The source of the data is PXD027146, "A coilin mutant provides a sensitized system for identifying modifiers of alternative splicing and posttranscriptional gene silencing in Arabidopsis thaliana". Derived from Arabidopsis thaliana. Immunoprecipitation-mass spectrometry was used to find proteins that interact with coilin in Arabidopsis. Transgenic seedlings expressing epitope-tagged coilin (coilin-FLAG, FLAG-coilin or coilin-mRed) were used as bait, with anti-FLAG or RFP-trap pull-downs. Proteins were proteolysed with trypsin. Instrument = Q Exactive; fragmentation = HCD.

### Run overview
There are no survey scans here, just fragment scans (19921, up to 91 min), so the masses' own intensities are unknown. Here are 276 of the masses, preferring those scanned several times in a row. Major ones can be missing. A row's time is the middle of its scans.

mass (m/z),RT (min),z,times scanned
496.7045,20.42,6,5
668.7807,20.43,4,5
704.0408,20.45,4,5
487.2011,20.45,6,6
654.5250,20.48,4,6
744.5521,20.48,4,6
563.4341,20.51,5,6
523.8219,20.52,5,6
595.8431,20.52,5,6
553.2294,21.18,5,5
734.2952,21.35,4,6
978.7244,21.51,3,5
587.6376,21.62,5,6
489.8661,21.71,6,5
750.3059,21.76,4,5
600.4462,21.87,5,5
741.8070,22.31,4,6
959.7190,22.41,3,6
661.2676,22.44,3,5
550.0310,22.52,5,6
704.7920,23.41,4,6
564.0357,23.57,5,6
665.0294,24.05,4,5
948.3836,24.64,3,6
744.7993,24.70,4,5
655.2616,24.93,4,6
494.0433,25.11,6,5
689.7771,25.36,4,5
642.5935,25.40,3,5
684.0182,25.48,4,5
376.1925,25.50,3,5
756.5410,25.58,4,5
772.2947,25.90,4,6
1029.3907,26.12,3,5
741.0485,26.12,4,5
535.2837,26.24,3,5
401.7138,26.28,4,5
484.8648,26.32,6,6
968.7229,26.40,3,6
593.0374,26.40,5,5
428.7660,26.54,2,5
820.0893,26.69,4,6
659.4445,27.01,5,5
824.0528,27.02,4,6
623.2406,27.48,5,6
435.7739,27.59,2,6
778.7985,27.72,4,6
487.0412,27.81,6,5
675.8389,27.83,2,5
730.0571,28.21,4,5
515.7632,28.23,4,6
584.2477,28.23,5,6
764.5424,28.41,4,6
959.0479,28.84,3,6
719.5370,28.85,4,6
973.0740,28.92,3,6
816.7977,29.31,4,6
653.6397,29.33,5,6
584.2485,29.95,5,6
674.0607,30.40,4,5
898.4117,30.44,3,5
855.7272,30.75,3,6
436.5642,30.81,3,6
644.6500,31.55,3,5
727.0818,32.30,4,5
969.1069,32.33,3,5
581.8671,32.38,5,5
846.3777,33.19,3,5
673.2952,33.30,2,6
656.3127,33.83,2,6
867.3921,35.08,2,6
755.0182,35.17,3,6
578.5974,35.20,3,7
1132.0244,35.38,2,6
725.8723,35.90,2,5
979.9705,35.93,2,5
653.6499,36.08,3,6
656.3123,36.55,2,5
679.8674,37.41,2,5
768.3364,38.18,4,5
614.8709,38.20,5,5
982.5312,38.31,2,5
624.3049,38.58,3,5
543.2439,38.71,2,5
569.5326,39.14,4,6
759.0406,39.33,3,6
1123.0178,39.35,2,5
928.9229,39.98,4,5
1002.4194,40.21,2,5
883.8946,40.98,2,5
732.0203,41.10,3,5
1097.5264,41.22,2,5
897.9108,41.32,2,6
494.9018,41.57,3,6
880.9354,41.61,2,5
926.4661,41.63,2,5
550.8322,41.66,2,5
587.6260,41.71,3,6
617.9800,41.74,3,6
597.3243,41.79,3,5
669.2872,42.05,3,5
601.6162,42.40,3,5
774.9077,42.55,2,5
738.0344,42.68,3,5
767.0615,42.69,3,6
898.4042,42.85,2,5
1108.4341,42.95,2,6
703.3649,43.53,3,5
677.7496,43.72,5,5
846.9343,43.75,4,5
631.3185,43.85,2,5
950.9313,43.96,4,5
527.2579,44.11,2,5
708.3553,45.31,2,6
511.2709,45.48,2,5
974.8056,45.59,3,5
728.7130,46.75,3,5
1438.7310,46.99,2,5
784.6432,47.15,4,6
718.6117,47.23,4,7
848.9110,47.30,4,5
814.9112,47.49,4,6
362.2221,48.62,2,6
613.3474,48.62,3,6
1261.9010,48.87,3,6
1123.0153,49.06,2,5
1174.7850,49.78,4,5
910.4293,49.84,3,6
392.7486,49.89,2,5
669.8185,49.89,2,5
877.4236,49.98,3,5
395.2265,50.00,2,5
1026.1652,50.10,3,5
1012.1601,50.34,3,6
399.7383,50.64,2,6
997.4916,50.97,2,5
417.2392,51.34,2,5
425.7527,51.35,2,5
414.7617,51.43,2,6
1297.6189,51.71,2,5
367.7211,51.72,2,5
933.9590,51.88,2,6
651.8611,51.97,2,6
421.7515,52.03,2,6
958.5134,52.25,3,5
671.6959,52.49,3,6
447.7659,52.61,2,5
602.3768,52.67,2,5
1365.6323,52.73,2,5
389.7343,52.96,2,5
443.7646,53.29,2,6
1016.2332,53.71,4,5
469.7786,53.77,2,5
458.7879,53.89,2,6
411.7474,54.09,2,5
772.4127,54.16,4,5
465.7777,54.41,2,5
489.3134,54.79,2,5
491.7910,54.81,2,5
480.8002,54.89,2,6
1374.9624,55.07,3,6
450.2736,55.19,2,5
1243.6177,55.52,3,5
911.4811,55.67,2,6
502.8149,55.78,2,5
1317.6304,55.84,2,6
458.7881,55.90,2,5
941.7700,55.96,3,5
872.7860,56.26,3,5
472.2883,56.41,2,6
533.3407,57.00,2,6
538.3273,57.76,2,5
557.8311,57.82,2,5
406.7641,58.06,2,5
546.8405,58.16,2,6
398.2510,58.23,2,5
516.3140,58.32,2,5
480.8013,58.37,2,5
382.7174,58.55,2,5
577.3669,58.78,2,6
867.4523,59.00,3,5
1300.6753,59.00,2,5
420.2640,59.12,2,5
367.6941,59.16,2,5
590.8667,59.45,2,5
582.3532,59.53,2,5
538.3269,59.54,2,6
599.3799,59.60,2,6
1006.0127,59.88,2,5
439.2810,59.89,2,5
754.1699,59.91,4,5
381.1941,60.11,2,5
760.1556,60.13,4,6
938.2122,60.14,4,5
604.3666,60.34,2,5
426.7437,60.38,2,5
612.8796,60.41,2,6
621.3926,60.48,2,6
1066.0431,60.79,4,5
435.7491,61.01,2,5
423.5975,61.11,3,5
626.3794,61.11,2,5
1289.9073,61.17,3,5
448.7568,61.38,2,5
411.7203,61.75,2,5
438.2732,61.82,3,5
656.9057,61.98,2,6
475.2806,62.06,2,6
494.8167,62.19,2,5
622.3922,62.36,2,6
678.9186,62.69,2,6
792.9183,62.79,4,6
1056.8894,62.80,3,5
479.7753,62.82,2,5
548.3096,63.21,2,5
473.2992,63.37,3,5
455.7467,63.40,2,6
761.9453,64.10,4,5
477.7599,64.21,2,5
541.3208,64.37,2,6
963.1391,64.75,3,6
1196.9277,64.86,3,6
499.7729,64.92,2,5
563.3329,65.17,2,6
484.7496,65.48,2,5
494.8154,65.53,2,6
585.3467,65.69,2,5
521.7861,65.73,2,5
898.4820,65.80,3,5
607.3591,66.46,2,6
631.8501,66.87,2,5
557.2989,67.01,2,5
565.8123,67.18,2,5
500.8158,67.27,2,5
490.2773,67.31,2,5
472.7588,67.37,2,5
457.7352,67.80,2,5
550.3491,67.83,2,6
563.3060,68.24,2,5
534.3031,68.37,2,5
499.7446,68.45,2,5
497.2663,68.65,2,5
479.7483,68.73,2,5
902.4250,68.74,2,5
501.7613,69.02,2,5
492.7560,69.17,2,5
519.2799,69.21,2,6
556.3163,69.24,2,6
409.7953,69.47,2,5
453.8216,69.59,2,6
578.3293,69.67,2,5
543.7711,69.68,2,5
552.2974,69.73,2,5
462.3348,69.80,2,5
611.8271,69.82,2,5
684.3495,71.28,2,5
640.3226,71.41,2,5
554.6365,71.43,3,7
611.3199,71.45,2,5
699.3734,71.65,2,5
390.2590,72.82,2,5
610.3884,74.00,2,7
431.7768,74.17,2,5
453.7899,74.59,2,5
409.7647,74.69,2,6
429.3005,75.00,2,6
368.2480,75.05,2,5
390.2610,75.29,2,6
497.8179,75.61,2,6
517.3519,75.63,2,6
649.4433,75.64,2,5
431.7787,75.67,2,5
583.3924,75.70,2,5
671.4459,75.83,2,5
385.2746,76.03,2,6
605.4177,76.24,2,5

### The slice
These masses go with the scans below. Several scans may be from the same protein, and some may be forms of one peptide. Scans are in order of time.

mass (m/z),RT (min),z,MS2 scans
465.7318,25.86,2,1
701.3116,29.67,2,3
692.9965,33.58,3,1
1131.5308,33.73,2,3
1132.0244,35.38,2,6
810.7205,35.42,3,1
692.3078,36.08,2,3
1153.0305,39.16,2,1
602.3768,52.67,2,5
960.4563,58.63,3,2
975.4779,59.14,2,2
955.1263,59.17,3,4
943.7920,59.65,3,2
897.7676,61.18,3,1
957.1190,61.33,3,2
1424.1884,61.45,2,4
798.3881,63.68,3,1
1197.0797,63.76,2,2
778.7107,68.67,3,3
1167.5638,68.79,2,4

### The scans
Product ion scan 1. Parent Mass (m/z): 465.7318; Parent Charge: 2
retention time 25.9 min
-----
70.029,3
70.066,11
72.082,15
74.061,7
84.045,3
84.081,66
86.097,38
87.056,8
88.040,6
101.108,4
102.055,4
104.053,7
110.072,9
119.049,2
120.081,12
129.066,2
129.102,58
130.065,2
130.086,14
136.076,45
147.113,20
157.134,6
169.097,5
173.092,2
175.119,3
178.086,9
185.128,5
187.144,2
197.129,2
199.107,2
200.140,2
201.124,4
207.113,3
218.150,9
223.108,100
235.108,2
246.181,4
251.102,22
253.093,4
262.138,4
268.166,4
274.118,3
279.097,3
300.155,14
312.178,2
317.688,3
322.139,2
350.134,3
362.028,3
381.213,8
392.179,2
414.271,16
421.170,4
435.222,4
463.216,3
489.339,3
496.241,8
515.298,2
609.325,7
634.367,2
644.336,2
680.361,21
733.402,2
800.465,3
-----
Possible peptides:
- SYAIDYAK (99%)
Protein: hypothetical protein (AT9943_LOCUS17021, A0A7G2F1H0)
Annotated peaks:
84.081	imm K-NH3
86.097	imm L/I
88.040	imm D
101.108	imm K
129.102	y1-H2O
130.086	y1-NH3
136.076	imm Y
147.113	y1
157.134	internal-AI-CO
185.128	internal-AI
200.140	y2-H2O
201.124	y2-NH3
207.113	internal-YA-CO
218.150	y2
223.108	a2
235.108	internal-YA
251.102	b2
279.097	internal-DY
300.155	internal-AID
322.139	b3
350.134	internal-DYA
381.213	y3
392.179	internal-IDY
435.222	b4
463.216	internal-YAID
496.241	y4
609.325	y5
680.361	y6

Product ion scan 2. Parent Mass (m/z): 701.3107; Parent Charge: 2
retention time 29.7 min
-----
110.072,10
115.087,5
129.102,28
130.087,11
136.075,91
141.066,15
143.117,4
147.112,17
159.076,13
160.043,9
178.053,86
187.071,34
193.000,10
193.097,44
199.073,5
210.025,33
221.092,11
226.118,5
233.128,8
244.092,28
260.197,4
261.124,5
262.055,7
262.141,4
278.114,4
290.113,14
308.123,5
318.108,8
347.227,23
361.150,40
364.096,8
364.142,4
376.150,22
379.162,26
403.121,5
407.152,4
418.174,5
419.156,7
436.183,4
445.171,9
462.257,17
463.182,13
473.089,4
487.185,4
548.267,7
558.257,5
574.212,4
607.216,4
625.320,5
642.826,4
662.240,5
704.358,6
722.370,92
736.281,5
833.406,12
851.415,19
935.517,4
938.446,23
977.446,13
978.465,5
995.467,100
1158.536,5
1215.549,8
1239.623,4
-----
Possible peptides:
- AN[+0.9840]GYGSEPYDSIK (98%)
Protein: hypothetical protein (AT9943_LOCUS17021, A0A7G2F1H0)
Annotated peaks:
129.102	y1-H2O
130.087	y1-NH3
136.075	imm Y
147.112	y1
159.076	a2
187.071	b2
193.097	internal-GY-CO
221.092	internal-GY
233.128	internal-PY-CO
244.092	b3
260.197	y2
261.124	internal-PY
278.114	internal-GYG
290.113	internal-YGS-H2O
308.123	internal-YGS
347.227	y3
376.150	internal-PYD
379.162	a4
407.152	b4
462.257	y4
463.182	internal-PYDS
625.320	y5
662.240	b7-H2O
704.358	y6-H2O
722.370	y6
833.406	y7-H2O
851.415	y7
938.446	y8
977.446	y9-H2O
995.467	y9
1158.536	y10
1215.549	y11

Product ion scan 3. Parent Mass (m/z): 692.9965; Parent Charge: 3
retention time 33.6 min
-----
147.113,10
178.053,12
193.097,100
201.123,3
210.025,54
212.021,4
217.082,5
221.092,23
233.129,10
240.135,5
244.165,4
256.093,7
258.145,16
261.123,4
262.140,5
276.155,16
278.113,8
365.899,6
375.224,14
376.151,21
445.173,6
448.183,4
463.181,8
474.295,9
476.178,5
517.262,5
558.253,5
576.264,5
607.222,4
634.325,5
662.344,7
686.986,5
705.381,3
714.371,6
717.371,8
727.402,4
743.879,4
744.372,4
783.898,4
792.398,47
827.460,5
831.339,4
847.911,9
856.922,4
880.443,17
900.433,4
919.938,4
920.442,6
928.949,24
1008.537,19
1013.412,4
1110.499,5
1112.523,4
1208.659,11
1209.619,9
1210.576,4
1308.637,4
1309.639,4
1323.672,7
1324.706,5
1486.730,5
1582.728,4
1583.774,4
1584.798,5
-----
Possible peptides:
- GYGSEPYDSIKYNEVVEK (99%)
Protein: hypothetical protein (AT9943_LOCUS17021, A0A7G2F1H0)
Annotated peaks:
147.113	y1
193.097	a2
201.123	internal-SI
217.082	internal-SE
221.092	b2
233.129	internal-PY-CO
258.145	y2-H2O
261.123	internal-PY
276.155	y2
278.113	b3
375.224	y3
376.151	internal-PYD
463.181	internal-PYDS
474.295	y4
476.178	b5-H2O
576.264	internal-PYDSI
662.344	y11++
686.986	p-H2O+++
717.371	y6
743.879	y12++
783.898	y13-NH3++
792.398	y13++
847.911	y14-H2O++
856.922	y14++
880.443	y7
900.433	y15++
919.938	y16-H2O++
920.442	y16-NH3++
928.949	y16++
1008.537	y8
1208.659	y10
1323.672	y11
1486.730	y12
1583.774	y13

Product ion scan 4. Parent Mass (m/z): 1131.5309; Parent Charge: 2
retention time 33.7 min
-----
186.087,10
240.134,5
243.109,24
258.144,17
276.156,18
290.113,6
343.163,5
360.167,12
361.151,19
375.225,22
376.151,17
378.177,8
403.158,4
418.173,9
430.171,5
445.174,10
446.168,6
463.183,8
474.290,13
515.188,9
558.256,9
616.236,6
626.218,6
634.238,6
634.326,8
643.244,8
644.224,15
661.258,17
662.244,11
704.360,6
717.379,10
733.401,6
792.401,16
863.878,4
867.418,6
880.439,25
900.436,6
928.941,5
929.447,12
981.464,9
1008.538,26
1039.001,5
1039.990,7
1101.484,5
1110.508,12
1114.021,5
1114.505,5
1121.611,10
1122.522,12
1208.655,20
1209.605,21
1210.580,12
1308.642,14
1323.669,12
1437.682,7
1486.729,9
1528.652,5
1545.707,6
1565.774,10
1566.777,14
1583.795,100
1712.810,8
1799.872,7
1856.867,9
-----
Compared with scan 3, the neutral mass is about 185.08 Da heavier. Shared peaks include that scan's y8, y10, y11, y12, y13, y13++, y15++ and y16++.
Possible peptides:
- ANGYGSEPYDSIKYNEVVEK (99%)
Protein: hypothetical protein (AT9943_LOCUS17021, A0A7G2F1H0)
Annotated peaks:
186.087	b2
243.109	b3
258.144	y2-H2O
276.156	y2
343.163	internal-NEV
375.225	y3
376.151	internal-PYD
446.168	b5-NH3
463.183	internal-PYDS
474.290	y4
661.258	b7-H2O
662.244	b7-NH3
704.360	internal-PYDSIK
717.379	y6
792.401	y13++
880.439	y7
900.436	y15++
928.941	y16++
1008.538	y8
1039.001	y18++
1121.611	y9
1122.522	p-H2O++
1208.655	y10
1323.669	y11
1486.729	y12
1528.652	b14-NH3
1545.707	b14
1565.774	y13-H2O
1566.777	y13-NH3
1583.795	y13
1712.810	y14
1799.872	y15
1856.867	y16

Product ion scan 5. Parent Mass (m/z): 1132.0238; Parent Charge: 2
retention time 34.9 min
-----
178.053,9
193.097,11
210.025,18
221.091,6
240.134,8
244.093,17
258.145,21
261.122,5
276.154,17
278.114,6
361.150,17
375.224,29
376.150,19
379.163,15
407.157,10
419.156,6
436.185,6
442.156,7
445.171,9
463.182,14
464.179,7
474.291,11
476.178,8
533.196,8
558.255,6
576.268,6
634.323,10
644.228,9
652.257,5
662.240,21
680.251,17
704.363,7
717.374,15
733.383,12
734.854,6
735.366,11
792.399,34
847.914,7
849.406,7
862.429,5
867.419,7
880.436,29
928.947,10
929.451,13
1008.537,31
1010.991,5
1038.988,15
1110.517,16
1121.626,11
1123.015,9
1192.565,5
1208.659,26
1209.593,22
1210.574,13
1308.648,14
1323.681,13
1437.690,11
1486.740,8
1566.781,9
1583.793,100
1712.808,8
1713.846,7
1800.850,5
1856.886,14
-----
Compared with scan 4, this peptide measures about 0.99 Da heavier. Recurring here: that scan's y10, y11, y12, y13, y13++, y16, y16++ and y18++. Shifted by that mass: that scan's b3 to 244.093.
Possible peptides:
- AN[+0.9840]GYGSEPYDSIKYNEVVEK (98%)
Protein: hypothetical protein (AT9943_LOCUS17021, A0A7G2F1H0)
Annotated peaks:
193.097	internal-GY-CO
221.091	internal-GY
244.093	b3
258.145	y2-H2O
261.122	internal-PY
276.154	y2
278.114	internal-YN
375.224	y3
376.150	internal-PYD
379.163	a4
407.157	b4
436.185	a5
463.182	internal-PYDS
464.179	b5
474.291	y4
533.196	b6-H2O
576.268	internal-PYDSI
652.257	a7
662.240	b7-H2O
680.251	b7
704.363	internal-PYDSIK
717.374	y6
735.366	y12-NH3++
792.399	y13++
847.914	y14-H2O++
862.429	y7-H2O
880.436	y7
928.947	y16++
929.451	y16++ M+1
1008.537	y8
1038.988	y18++
1121.626	y9
1123.015	p-H2O++
1208.659	y10
1323.681	y11
1486.740	y12
1566.781	y13-NH3
1583.793	y13
1856.886	y16

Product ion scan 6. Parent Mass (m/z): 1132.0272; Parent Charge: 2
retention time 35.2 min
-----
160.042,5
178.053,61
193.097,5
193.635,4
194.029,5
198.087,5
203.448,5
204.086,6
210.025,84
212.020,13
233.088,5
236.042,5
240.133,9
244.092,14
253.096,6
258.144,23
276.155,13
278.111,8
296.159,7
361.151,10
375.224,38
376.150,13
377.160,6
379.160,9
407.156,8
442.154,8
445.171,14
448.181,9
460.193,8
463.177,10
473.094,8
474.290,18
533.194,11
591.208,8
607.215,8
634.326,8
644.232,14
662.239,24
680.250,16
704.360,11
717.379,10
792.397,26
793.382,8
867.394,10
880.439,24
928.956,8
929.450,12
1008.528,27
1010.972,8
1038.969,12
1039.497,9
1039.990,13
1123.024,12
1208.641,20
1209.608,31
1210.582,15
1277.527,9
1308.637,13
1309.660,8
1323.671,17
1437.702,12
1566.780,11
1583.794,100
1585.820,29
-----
The same precursor as scan 5 and at about the same time. Shared peaks include scan 5's y6, y7, y8, y10, y11, y13, y13++ and y16++.
Possible peptides:
- AN[+0.9840]GYGSEPYDSIKYNEVVEK (90%)
Protein: hypothetical protein (AT9943_LOCUS17021, A0A7G2F1H0)
Annotated peaks:
244.092	b3
258.144	y2-H2O
276.155	y2
278.111	internal-YN
375.224	y3
376.150	internal-PYD
379.160	a4
407.156	b4
474.290	y4
533.194	b6-H2O
662.239	b7-H2O
680.250	b7
704.360	internal-PYDSIK
717.379	y6
792.397	y13++
880.439	y7
928.956	y16++
929.450	y16++ M+1
1008.528	y8
1123.024	p-H2O++
1208.641	y10
1323.671	y11
1566.780	y13-NH3
1583.794	y13

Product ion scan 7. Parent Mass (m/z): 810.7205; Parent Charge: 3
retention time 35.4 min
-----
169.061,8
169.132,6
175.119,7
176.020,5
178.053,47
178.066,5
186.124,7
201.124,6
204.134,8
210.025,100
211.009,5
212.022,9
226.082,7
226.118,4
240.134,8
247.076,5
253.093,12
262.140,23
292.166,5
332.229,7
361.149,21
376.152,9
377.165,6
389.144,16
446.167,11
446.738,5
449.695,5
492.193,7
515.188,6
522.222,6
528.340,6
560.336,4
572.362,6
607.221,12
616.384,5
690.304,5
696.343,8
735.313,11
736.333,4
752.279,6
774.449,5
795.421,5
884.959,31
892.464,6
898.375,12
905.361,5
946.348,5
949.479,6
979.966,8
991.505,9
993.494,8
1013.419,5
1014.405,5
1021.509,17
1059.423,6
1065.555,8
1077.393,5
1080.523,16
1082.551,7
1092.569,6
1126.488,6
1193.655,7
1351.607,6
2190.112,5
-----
Possible peptides:
- AN[-17.0265]GYGSEPYDSIKYNEVVEKGK (70%)
Protein: hypothetical protein (AT9943_LOCUS17021, A0A7G2F1H0), if the peptide is right
Annotated peaks:
169.061	b2
186.124	y2-H2O
204.134	y2
226.082	b3
332.229	y3
361.149	a4
376.152	internal-PYD
389.144	b4
446.167	b5
515.188	b6-H2O
560.336	y5
884.959	y15++
949.479	y16++
1021.509	y18++
1065.555	y9
1193.655	y10

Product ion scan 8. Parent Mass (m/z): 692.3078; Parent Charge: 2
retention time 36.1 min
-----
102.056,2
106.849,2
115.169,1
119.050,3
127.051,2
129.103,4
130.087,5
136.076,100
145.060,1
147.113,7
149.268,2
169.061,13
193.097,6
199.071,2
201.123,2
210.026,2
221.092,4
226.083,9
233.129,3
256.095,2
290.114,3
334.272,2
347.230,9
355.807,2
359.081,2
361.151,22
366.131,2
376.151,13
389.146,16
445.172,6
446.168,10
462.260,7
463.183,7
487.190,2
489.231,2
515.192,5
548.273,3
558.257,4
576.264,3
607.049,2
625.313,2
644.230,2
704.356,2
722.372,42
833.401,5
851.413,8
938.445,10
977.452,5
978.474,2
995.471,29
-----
Against scan 2, the neutral mass is about 18.01 Da lighter. The peaks in common include scan 2's y1, y3, y4, y6, y7, y8 and y9. Moved by the same mass: scan 2's b2 to 169.061, b3 to 226.083, b4 to 389.146.
Possible peptides:
- AN[-17.0265]GYGSEPYDSIK (75%)
Protein: hypothetical protein (AT9943_LOCUS17021, A0A7G2F1H0), if the peptide is right
Annotated peaks:
102.056	imm E
127.051	internal-GS-H2O
129.103	y1-H2O
130.087	y1-NH3
136.076	imm Y
145.060	internal-GS
147.113	y1
169.061	b2
193.097	internal-GY-CO
201.123	internal-SI
221.092	internal-GY
226.083	b3
347.230	y3
361.151	a4
366.131	internal-YDS
376.151	internal-PYD
389.146	b4
446.168	b5
462.260	y4
463.183	internal-PYDS
489.231	y9-H2O++
515.192	b6-H2O
576.264	internal-PYDSI
644.230	b7-H2O
704.356	y6-H2O
722.372	y6
833.401	y7-H2O
851.413	y7
938.445	y8
977.452	y9-H2O
995.471	y9

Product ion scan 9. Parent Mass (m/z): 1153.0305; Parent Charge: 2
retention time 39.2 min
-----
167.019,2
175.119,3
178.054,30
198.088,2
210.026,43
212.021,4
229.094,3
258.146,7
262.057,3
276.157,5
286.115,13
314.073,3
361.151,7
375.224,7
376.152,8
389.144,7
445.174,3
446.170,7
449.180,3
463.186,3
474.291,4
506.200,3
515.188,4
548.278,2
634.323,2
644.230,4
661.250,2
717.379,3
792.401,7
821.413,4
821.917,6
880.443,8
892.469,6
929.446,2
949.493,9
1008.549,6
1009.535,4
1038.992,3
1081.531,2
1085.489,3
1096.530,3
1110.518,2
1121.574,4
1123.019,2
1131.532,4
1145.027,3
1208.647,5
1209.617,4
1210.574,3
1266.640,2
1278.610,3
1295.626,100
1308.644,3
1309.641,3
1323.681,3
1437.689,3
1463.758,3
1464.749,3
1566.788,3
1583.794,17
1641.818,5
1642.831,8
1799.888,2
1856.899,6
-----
Against scan 4, the neutral mass is about 43.00 Da heavier. Shared peaks include that scan's y8, y10, y11, y13, y13++, y15, y16 and y18++. Shifted by that mass: scan 4's b2 to 229.094, b3 to 286.115.
Possible peptides:
- [+43.0058]-ANGYGSEPYDSIKYNEVVEK (90%)
Protein: hypothetical protein (AT9943_LOCUS17021, A0A7G2F1H0)
Annotated peaks:
229.094	b2
258.146	y2-H2O
276.157	y2
286.115	b3
375.224	y3
376.152	internal-PYD
449.180	b4
463.186	internal-PYDS
474.291	y4
506.200	b5
717.379	y6
792.401	y13++
880.443	y7
1008.549	y8
1038.992	y18++
1208.647	y10
1323.681	y11
1566.788	y13-NH3
1583.794	y13
1799.888	y15
1856.899	y16

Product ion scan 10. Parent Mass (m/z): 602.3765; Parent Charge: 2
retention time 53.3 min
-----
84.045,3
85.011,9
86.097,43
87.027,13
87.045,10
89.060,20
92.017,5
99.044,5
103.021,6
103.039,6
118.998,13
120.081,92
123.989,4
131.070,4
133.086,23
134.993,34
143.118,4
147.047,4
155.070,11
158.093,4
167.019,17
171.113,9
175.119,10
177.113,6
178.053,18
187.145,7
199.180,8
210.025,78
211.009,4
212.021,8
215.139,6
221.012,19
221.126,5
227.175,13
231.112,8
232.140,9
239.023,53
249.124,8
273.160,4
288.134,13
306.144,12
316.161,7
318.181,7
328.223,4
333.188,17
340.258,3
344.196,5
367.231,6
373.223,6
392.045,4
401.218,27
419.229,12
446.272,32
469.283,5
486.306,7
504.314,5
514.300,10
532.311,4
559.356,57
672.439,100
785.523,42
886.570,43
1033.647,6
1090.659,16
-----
Possible peptides:
- LGFTIILLTGR (99%)
Protein: hypothetical protein (AT9943_LOCUS17021, A0A7G2F1H0)
Annotated peaks:
86.097	imm L/I
120.081	imm F
143.118	a2
158.093	y1-NH3
171.113	b2
175.119	y1
187.145	internal-TI-CO
199.180	internal-II-CO
215.139	internal-TI
221.126	internal-FT-CO
227.175	internal-II
231.112	internal-FT-H2O
232.140	y2
249.124	internal-FT
288.134	internal-GFT-H2O
306.144	internal-GFT
316.161	y3-NH3
318.181	b3
328.223	internal-TII
333.188	y3
340.258	internal-IIL
401.218	b4-H2O
419.229	b4
446.272	y4
504.314	a5
514.300	b5-H2O
532.311	b5
559.356	y5
672.439	y6
785.523	y7
886.570	y8
1033.647	y9
1090.659	y10

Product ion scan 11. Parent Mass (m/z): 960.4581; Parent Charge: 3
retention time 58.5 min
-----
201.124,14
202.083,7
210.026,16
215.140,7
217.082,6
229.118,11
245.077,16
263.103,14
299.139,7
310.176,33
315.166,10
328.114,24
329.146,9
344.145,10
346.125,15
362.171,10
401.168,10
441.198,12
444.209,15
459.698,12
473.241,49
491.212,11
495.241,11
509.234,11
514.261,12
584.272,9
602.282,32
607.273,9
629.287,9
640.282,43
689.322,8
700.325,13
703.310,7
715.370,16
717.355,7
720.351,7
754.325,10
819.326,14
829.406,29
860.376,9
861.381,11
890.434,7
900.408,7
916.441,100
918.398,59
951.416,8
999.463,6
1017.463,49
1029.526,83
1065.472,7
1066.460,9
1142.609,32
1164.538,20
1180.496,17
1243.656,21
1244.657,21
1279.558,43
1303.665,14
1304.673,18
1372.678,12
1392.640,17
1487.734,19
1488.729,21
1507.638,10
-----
Possible peptides:
- VGGDGKDAW[+31.9898]VFDIDETLLSNIEYYK (90%)
Protein: hypothetical protein (AT9943_LOCUS17021, A0A7G2F1H0)
Annotated peaks:
201.124	internal-LS
202.083	internal-SN
215.140	internal-TL
217.082	internal-DE-CO
229.118	internal-DI
245.077	internal-DE
263.103	internal-FD
310.176	y2
315.166	internal-KDA
328.114	internal-DET-H2O
329.146	b4
344.145	internal-DID
346.125	internal-DET
362.171	internal-VFD
444.209	internal-SNIE
459.698	b9++
473.241	y3
491.212	internal-FDID
509.234	b10++
514.261	b6
584.272	y4-H2O
602.282	y4
629.287	b7
640.282	b12++
700.325	b8
715.370	y5
829.406	y6
860.376	b16-H2O++
916.441	y7
918.398	b9
1017.463	b10
1029.526	y8
1142.609	y9
1164.538	b11
1243.656	y10
1244.657	y10 M+1
1279.558	b12
1392.640	b13
1487.734	y12
1488.729	y12 M+1

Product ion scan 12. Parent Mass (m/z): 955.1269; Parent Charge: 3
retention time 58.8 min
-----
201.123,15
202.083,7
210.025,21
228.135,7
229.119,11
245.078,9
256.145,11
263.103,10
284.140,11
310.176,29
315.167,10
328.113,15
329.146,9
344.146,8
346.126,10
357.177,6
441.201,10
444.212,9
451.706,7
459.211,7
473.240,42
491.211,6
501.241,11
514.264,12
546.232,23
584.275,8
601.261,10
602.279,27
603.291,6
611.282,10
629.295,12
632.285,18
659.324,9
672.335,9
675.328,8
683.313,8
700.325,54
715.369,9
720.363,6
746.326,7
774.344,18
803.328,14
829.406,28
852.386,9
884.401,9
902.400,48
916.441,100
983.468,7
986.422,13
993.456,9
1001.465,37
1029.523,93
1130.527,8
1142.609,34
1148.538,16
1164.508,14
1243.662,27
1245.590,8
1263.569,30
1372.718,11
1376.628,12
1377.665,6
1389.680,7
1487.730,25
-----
Relative to scan 11, this peptide measures about 15.99 Da lighter. Recurring here: that scan's y4, y5, y6, y7, y8, y9, y10 and y12. Moved by the same mass, divided by the ion's charge: scan 11's b9 to 902.400, b9++ to 451.706, b10 to 1001.465, b10++ to 501.241, b11 to 1148.538.
Possible peptides:
- VGGDGKDAW[+15.9949]VFDIDETLLSNIEYYK (90%)
Protein: hypothetical protein (AT9943_LOCUS17021, A0A7G2F1H0)
Annotated peaks:
201.123	internal-LS
202.083	internal-SN
228.135	internal-NI
229.119	internal-DI
245.078	internal-DE
263.103	internal-FD
310.176	y2
315.167	internal-KDA
328.113	internal-DET-H2O
329.146	b4
344.146	internal-DID
346.126	internal-DET
357.177	internal-NIE
444.212	internal-SNIE
451.706	b9++
459.211	internal-IDET
473.240	y3
491.211	internal-FDID
501.241	b10++
514.264	b6
584.275	y4-H2O
602.279	y4
611.282	b7-H2O
629.295	b7
632.285	b12++
672.335	a8
700.325	b8
715.369	y5
829.406	y6
852.386	b16-H2O++
884.401	b9-H2O
902.400	b9
916.441	y7
983.468	b10-H2O
1001.465	b10
1029.523	y8
1130.527	b11-H2O
1142.609	y9
1148.538	b11
1243.662	y10
1263.569	b12
1372.718	y11
1376.628	b13
1487.730	y12

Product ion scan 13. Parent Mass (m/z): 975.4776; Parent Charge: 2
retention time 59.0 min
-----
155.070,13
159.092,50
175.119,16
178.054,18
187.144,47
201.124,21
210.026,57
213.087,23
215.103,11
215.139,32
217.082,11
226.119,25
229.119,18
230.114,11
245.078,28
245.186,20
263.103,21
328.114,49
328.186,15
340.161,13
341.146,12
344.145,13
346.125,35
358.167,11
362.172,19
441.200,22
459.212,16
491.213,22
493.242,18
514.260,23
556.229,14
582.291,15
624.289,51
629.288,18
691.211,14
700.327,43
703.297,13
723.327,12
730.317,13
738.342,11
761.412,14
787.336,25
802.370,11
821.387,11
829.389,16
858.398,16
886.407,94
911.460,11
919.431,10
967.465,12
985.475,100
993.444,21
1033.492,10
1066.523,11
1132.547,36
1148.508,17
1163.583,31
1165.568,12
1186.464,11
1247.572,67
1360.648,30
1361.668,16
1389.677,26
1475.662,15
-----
Against scan 12, the neutral mass is about 913.42 Da lighter. The peaks in common include that scan's b6, b7 and b8.
Possible peptides:
- VGGDGKDAWVFDIDETLL (99%)
Protein: hypothetical protein (AT9943_LOCUS17021, A0A7G2F1H0)
Annotated peaks:
159.092	imm W
245.186	y2
328.114	internal-DET-H2O
344.145	internal-DID
346.125	internal-DET
362.172	internal-VFD
459.212	internal-IDET
491.213	internal-FDID
493.242	b10++
514.260	b6
624.289	b12++
629.288	b7
700.327	b8
738.342	b14++
886.407	b9
967.465	b10-H2O
985.475	b10
1132.547	b11
1247.572	b12
1360.648	b13

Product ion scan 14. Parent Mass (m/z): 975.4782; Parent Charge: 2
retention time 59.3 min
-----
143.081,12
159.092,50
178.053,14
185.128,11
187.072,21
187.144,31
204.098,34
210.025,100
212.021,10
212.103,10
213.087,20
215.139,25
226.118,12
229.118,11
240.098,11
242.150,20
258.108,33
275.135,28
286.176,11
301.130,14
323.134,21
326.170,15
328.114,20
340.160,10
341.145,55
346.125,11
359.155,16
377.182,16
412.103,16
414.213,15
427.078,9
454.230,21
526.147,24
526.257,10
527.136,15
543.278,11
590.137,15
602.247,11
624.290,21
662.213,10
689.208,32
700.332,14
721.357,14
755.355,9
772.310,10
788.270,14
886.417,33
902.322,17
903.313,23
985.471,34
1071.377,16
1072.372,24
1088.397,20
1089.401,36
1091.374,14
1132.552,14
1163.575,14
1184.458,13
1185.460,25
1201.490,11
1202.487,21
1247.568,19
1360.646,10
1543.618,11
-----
Same precursor as scan 13 and at about the same time. Shared peaks include scan 13's b8, b9, b10, b11, b12, b12++ and b13.
Possible peptides:
- VGGDGKDAWVFDIDETLL (75%)
Protein: hypothetical protein (AT9943_LOCUS17021, A0A7G2F1H0), if the peptide is right
Annotated peaks:
159.092	imm W
624.290	b12++
700.332	b8
886.417	b9
985.471	b10
1132.552	b11
1247.568	b12
1360.646	b13

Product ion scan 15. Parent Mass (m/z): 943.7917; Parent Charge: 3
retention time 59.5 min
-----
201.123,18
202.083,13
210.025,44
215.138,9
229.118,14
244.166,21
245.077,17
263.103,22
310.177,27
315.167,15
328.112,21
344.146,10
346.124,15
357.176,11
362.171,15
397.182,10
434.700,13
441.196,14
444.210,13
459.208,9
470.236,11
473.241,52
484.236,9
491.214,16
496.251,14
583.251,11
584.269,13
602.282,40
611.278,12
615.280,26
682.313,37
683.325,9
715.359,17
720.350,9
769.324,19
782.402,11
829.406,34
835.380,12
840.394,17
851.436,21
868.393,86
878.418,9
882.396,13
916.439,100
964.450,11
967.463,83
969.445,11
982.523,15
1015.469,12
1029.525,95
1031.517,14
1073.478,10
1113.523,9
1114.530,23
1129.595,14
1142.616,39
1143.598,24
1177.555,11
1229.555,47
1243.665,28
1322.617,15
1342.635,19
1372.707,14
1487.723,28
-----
Compared with scan 12, the neutral mass is about 34.01 Da lighter. The peaks in common include scan 12's y5, y6, y7, y8, y9, y10, y11 and y12. Shifted by that mass, divided by the ion's charge: that scan's b9 to 868.393, b9++ to 434.700, b10 to 967.463, b10++ to 484.236, b11 to 1114.530.
Possible peptides:
- VGGD[-18.0106]GKDAWVFDIDETLLSNIEYYK (60%)
- VGGDGKD[-18.0106]AWVFDIDETLLSNIEYYK (25%)
Protein: hypothetical protein (AT9943_LOCUS17021, A0A7G2F1H0)
Annotated peaks for the first candidate:
201.123	internal-LS
202.083	internal-SN
215.138	internal-TL
229.118	internal-DI
245.077	internal-DE
263.103	internal-FD
310.177	y2
315.167	internal-KDA
328.112	internal-DET-H2O
344.146	internal-DID
346.124	internal-DET
357.176	internal-NIE
362.171	internal-VFD
434.700	b9++
444.210	internal-SNIE
459.208	internal-IDET
473.241	y3
484.236	b10++
491.214	internal-FDID
496.251	b6
584.269	y4-H2O
602.282	y4
611.278	b7
615.280	b12++
682.313	b8
715.359	y5
829.406	y6
835.380	b16-H2O++
840.394	a9
868.393	b9
916.439	y7
967.463	b10
1029.525	y8
1114.530	b11
1142.616	y9
1229.555	b12
1243.665	y10
1342.635	b13
1372.707	y11
1487.723	y12

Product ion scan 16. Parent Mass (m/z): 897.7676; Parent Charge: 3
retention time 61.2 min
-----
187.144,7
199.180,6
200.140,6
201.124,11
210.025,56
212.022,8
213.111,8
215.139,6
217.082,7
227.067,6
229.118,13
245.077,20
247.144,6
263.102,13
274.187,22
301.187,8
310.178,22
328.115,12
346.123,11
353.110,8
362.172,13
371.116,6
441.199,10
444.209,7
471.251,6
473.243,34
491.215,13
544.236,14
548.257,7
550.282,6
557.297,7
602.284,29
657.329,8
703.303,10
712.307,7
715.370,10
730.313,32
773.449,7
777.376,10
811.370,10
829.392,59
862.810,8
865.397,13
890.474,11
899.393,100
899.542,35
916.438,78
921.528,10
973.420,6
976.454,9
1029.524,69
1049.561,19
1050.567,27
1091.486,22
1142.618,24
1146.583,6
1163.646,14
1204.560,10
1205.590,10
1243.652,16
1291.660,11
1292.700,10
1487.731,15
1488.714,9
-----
Compared with scan 12, the neutral mass is about 172.08 Da lighter. Recurring here: scan 12's y3, y4, y5, y7, y8, y9, y10 and y12. Moved by the same mass: that scan's b9 to 730.313 (b7 here), b10 to 829.392 (b8 here), b11 to 976.454 (b9 here), b12 to 1091.486 (b10 here), b13 to 1204.560 (b11 here).
Possible peptides:
- GDGKDAWVFDIDETLLSNIEYYK (99%)
Protein: hypothetical protein (AT9943_LOCUS17021, A0A7G2F1H0)
Annotated peaks:
187.144	internal-TL-CO
201.124	internal-LS
215.139	internal-TL
217.082	internal-DE-CO
227.067	internal-DE-H2O
229.118	internal-DI
245.077	internal-DE
247.144	internal-VF
263.102	internal-FD
310.178	y2
328.115	internal-DET-H2O
346.123	internal-DET
362.172	internal-VFD
444.209	internal-SNIE
473.243	y3
491.215	internal-FDID
544.236	b6
602.284	y4
712.307	b7-H2O
715.370	y5
730.313	b7
811.370	b8-H2O
829.392	b8
916.438	y7
976.454	b9
1029.524	y8
1091.486	b10
1142.618	y9
1204.560	b11
1243.652	y10
1487.731	y12

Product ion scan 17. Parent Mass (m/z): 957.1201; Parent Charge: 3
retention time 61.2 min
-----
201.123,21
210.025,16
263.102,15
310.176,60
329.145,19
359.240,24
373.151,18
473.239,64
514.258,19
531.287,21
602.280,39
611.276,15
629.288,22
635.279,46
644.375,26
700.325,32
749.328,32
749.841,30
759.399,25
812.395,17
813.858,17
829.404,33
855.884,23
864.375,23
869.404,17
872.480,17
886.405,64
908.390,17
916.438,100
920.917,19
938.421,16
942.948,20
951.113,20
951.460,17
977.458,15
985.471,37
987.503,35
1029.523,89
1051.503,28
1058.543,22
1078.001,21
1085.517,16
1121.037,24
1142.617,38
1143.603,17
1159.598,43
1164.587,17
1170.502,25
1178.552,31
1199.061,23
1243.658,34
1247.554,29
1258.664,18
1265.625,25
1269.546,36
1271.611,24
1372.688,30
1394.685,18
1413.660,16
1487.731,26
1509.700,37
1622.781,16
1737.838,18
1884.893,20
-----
Relative to scan 12, this peptide measures about 5.98 Da heavier. Recurring here: scan 12's y3, y4, y6, y7, y8, y9, y10 and y11.
Possible peptides:
- VGGDGKDAWVFDIDETLLSNIEYYK with a sodium ion in place of a proton (+21.982 Da); the site is not settled (90%)
Protein: hypothetical protein (AT9943_LOCUS17021, A0A7G2F1H0)
Annotated peaks:
201.123	internal-LS
263.102	internal-FD
310.176	y2
329.145	b4
373.151	internal-DAW
473.239	y3
514.258	b6
602.280	y4
611.276	b7-H2O
629.288	b7
700.325	b8
749.328	b14++
812.395	y6-NH3
813.858	b15++
829.404	y6
864.375	b16++
869.404	y14++
886.405	b9
916.438	y7
920.917	b17++
942.948	y15++
951.113	p-H2O+++
951.460	p-NH3+++
977.458	b18++
985.471	b10
1029.523	y8
1078.001	b20++
1085.517	y17++
1121.037	y18++
1142.617	y9
1178.552	y19++
1199.061	b22++
1243.658	y10
1247.554	b12
1372.688	y11
1509.700	y12
1622.781	y13
1737.838	y14
1884.893	y15

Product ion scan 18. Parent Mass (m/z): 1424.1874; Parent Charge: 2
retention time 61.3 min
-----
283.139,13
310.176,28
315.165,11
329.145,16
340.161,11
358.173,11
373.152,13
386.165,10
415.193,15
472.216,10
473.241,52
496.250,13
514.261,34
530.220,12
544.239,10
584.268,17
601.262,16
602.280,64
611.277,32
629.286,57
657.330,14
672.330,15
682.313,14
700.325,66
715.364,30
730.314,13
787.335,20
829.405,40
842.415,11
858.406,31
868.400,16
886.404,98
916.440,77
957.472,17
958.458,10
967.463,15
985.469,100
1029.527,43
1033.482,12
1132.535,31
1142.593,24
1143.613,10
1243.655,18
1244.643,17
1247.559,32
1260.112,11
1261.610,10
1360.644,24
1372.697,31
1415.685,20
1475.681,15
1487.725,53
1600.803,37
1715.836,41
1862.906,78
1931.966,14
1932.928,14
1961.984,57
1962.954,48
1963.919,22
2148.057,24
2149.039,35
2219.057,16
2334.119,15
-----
Against scan 12, this peptide measures about 16.00 Da lighter. Recurring here: scan 12's y5, y6, y7, y8, y9, y10, y11 and y12. Moved by the same mass: scan 12's b9 to 886.404, b10 to 985.469, b11 to 1132.535, b12 to 1247.559, b13 to 1360.644.
Possible peptides:
- VGGDGKDAWVFDIDETLLSNIEYYK (98%)
Protein: hypothetical protein (AT9943_LOCUS17021, A0A7G2F1H0)
Annotated peaks:
310.176	y2
315.165	internal-KDA
329.145	b4
358.173	a5
373.152	internal-DAW
386.165	b5
472.216	internal-DAWV
473.241	y3
496.250	b6-H2O
514.261	b6
584.268	y4-H2O
602.280	y4
611.277	b7-H2O
629.286	b7
672.330	a8
682.313	b8-H2O
700.325	b8
715.364	y5
829.405	y6
858.406	y14++
868.400	b9-H2O
886.404	b9
916.440	y7
957.472	b18-H2O++
967.463	b10-H2O
985.469	b10
1029.527	y8
1132.535	b11
1142.593	y9
1243.655	y10
1247.559	b12
1260.112	y21++
1360.644	b13
1372.697	y11
1415.685	p-NH3++
1475.681	b14
1487.725	y12
1600.803	y13
1715.836	y14
1862.906	y15
1931.966	b18
1961.984	y16
2148.057	y17
2219.057	y18
2334.119	y19

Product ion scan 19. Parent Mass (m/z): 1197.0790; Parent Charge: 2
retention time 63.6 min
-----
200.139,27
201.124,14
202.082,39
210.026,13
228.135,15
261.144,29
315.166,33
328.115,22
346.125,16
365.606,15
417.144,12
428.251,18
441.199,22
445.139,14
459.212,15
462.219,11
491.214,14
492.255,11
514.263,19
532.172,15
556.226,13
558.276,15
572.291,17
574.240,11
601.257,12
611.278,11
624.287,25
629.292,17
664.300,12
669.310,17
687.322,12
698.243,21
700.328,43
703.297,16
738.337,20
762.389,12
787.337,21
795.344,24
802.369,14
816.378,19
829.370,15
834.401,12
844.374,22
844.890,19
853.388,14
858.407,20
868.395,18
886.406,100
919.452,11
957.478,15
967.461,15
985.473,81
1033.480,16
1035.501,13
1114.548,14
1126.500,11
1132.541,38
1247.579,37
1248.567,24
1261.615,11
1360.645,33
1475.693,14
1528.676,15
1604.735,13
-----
Relative to scan 13, the neutral mass is about 443.20 Da heavier. Recurring here: that scan's b8, b9, b10, b11, b12, b12++, b13 and b14++.
Possible peptides:
- VGGDGKDAWVFDIDETLLSNIE (99%)
Protein: hypothetical protein (AT9943_LOCUS17021, A0A7G2F1H0)
Annotated peaks:
200.139	internal-NI-CO
201.124	internal-LS
202.082	internal-SN
228.135	internal-NI
261.144	y2
315.166	internal-KDA
328.115	internal-DET-H2O
346.125	internal-DET
428.251	internal-LLSN
462.219	y4
491.214	internal-FDID
514.263	b6
558.276	y5-NH3
611.278	b7-H2O
624.287	b12++
629.292	b7
700.328	b8
738.337	b14++
844.374	b16-H2O++
844.890	b16-NH3++
853.388	b16++
858.407	a9
868.395	b9-H2O
886.406	b9
957.478	b18-H2O++
967.461	b10-H2O
985.473	b10
1114.548	b11-H2O
1132.541	b11
1247.579	b12
1261.615	y11
1360.645	b13
1475.693	b14
1604.735	b15

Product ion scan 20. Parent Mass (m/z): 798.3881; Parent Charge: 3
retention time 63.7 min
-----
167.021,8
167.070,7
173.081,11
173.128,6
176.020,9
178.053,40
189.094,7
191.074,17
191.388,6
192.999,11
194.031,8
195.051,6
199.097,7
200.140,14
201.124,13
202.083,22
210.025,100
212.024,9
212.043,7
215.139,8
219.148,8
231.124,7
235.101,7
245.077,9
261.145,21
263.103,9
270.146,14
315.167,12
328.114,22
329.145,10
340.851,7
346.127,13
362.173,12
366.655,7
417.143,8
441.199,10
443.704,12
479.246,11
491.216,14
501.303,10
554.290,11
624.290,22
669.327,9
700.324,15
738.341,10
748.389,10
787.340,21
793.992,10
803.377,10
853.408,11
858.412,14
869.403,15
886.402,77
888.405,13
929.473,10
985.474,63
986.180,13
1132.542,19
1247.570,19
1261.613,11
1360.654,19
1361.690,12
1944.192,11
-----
The same neutral mass as scan 19, in a different charge state and at about the same time. Shared peaks include that scan's b10, b11, b12, b12++, b13, b14++, y2 and y11.
Possible peptides:
- VGGDGKDAWVFDIDETLLSNIE (90%)
Protein: hypothetical protein (AT9943_LOCUS17021, A0A7G2F1H0)
Annotated peaks:
261.145	y2
315.167	internal-KDA
328.114	internal-DET-H2O
329.145	b4
346.127	internal-DET
362.173	internal-VFD
443.704	b9++
491.216	internal-FDID
624.290	b12++
700.324	b8
738.341	b14++
858.412	a9
886.402	b9
985.474	b10
1132.542	b11
1247.570	b12
1261.613	y11
1360.654	b13

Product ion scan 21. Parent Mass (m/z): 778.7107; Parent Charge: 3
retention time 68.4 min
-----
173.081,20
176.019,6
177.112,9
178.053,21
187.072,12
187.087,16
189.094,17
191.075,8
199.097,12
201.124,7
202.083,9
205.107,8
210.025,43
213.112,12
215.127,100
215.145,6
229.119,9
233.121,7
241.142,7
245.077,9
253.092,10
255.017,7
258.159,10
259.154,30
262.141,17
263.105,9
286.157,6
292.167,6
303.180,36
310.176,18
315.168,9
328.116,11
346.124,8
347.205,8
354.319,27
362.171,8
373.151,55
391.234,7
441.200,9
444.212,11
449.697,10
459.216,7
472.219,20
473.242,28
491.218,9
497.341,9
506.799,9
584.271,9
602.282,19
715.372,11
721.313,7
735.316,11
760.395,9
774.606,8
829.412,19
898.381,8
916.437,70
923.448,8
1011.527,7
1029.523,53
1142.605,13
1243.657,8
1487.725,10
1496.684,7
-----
Against scan 16, the neutral mass is about 357.17 Da lighter. Shared peaks include that scan's y3, y4, y5, y7, y8, y9, y10 and y12. Moved by the same mass: scan 16's b6 to 187.072 (b2 here), b7 to 373.151 (b3 here), b8 to 472.219 (b4 here).
Possible peptides:
- DAWVFDIDETLLSNIEYYK (99%)
Protein: hypothetical protein (AT9943_LOCUS17021, A0A7G2F1H0)
Annotated peaks:
187.072	b2
292.167	y2-H2O
310.176	y2
315.168	internal-LSN
328.116	internal-DET-H2O
346.124	internal-DET
362.171	internal-VFD
373.151	b3
444.212	internal-SNIE
472.219	b4
473.242	y3
584.271	y4-H2O
602.282	y4
715.372	y5
829.412	y6
916.437	y7
923.448	y15-NH3++
1029.523	y8
1142.605	y9
1243.657	y10
1487.725	y12

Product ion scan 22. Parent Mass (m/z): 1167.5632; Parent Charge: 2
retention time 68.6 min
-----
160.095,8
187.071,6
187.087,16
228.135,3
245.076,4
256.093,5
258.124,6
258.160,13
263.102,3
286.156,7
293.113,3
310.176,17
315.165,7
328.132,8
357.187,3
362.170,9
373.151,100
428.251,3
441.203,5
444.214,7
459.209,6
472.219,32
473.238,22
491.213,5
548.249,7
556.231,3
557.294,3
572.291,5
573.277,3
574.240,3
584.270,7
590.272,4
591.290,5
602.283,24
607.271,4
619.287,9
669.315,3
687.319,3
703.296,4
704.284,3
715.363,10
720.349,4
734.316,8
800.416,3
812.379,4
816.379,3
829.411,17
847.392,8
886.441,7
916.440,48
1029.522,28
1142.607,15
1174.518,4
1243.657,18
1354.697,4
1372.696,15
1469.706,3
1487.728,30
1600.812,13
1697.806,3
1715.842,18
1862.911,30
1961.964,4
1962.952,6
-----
Same neutral mass as scan 21, in a different charge state and at about the same time. The peaks in common include scan 21's y4, y5, y6, y7, y8, y9, y10 and y12.
Possible peptides:
- DAWVFDIDETLLSNIEYYK (99%)
Protein: hypothetical protein (AT9943_LOCUS17021, A0A7G2F1H0)
Annotated peaks:
187.071	b2
228.135	internal-NI
245.076	internal-DE
258.124	internal-AW
258.160	internal-WV-CO
263.102	internal-FD
286.156	internal-WV
293.113	internal-EY
310.176	y2
315.165	internal-LSN
362.170	internal-VFD
373.151	b3
428.251	internal-LLSN
459.209	internal-IDET
472.219	b4
473.238	y3
491.213	internal-FDID
548.249	internal-WVFD
584.270	y4-H2O
591.290	a5
602.283	y4
619.287	b5
715.363	y5
734.316	b6
812.379	y6-NH3
829.411	y6
847.392	b7
916.440	y7
1029.522	y8
1142.607	y9
1174.518	b10-H2O
1243.657	y10
1354.697	y11-H2O
1372.696	y11
1469.706	y12-H2O
1487.728	y12
1600.812	y13
1697.806	y14-H2O
1715.842	y14
1862.911	y15
1961.964	y16
1962.952	y16 M+1

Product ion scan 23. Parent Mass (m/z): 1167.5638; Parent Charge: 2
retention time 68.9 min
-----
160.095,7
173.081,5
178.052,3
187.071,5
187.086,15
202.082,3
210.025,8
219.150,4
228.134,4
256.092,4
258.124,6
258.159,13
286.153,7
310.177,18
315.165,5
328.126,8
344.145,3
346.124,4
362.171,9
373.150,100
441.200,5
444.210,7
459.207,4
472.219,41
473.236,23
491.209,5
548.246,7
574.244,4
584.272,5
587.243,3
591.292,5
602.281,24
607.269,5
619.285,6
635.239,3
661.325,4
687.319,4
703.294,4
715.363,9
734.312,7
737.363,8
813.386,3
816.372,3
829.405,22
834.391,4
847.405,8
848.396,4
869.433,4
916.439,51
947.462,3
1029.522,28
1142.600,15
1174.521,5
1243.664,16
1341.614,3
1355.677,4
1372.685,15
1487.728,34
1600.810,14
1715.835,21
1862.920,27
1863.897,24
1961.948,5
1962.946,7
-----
Same precursor as scan 22 and at about the same time. The peaks in common include that scan's y9, y10, y11, y12, y13, y14, y15 and y16.
Possible peptides:
- DAWVFDIDETLLSNIEYYK (99%)
Protein: hypothetical protein (AT9943_LOCUS17021, A0A7G2F1H0)
Annotated peaks:
187.071	b2
202.082	internal-SN
228.134	internal-NI
258.124	internal-AW
258.159	internal-WV-CO
286.153	internal-WV
310.177	y2
315.165	internal-LSN
344.145	internal-DID
346.124	internal-DET
362.171	internal-VFD
373.150	b3
444.210	internal-SNIE
459.207	internal-IDET
472.219	b4
473.236	y3
491.209	internal-FDID
548.246	internal-WVFD
584.272	y4-H2O
591.292	a5
602.281	y4
619.285	b5
715.363	y5
734.312	b6
829.405	y6
847.405	b7
916.439	y7
1029.522	y8
1142.600	y9
1243.664	y10
1355.677	y11-NH3
1372.685	y11
1487.728	y12
1600.810	y13
1715.835	y14
1862.920	y15
1961.948	y16
1962.946	y16 M+1

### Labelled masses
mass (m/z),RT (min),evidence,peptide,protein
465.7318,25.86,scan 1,SYAIDYAK,hypothetical protein (A0A7G2F1H0)
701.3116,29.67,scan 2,AN[+0.9840]GYGSEPYDSIK,hypothetical protein (A0A7G2F1H0)
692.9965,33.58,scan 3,GYGSEPYDSIKYNEVVEK,hypothetical protein (A0A7G2F1H0)
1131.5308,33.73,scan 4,ANGYGSEPYDSIKYNEVVEK,hypothetical protein (A0A7G2F1H0)
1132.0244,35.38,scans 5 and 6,AN[+0.9840]GYGSEPYDSIKYNEVVEK,hypothetical protein (A0A7G2F1H0)
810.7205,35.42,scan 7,AN[-17.0265]GYGSEPYDSIKYNEVVEKGK (uncertain),"hypothetical protein (A0A7G2F1H0), if the peptide is right"
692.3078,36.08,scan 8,AN[-17.0265]GYGSEPYDSIK (uncertain),"hypothetical protein (A0A7G2F1H0), if the peptide is right"
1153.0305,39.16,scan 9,[+43.0058]-ANGYGSEPYDSIKYNEVVEK,hypothetical protein (A0A7G2F1H0)
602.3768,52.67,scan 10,LGFTIILLTGR,hypothetical protein (A0A7G2F1H0)
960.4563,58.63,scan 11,VGGDGKDAW[+31.9898]VFDIDETLLSNIEYYK,hypothetical protein (A0A7G2F1H0)
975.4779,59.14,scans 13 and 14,VGGDGKDAWVFDIDETLL,hypothetical protein (A0A7G2F1H0)
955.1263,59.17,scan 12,VGGDGKDAW[+15.9949]VFDIDETLLSNIEYYK,hypothetical protein (A0A7G2F1H0)
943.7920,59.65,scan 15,VGGD[-18.0106]GKDAWVFDIDETLLSNIEYYK (site uncertain),hypothetical protein (A0A7G2F1H0)
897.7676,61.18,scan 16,GDGKDAWVFDIDETLLSNIEYYK,hypothetical protein (A0A7G2F1H0)
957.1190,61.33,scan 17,"VGGDGKDAWVFDIDETLLSNIEYYK plus a sodium ion in place of a proton (+21.982 Da), site not determined",hypothetical protein (A0A7G2F1H0)
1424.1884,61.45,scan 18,VGGDGKDAWVFDIDETLLSNIEYYK,hypothetical protein (A0A7G2F1H0)
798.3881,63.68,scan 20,VGGDGKDAWVFDIDETLLSNIE,hypothetical protein (A0A7G2F1H0)
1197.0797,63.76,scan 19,VGGDGKDAWVFDIDETLLSNIE,hypothetical protein (A0A7G2F1H0)
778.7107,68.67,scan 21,DAWVFDIDETLLSNIEYYK,hypothetical protein (A0A7G2F1H0)
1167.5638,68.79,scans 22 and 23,DAWVFDIDETLLSNIEYYK,hypothetical protein (A0A7G2F1H0)

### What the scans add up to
- Scans 1, 2, 3, 4, 5, 6, 9, 10, 11, 12, 13, 15, 16, 17, 18, 19, 20, 21, 22 and 23: 10 peptides of hypothetical protein (AT9943_LOCUS17021, A0A7G2F1H0). These scans cover residues 88-95, 99-143 and 162-172 of its 501 residues. Scans 7, 8 and 14 may belong here too.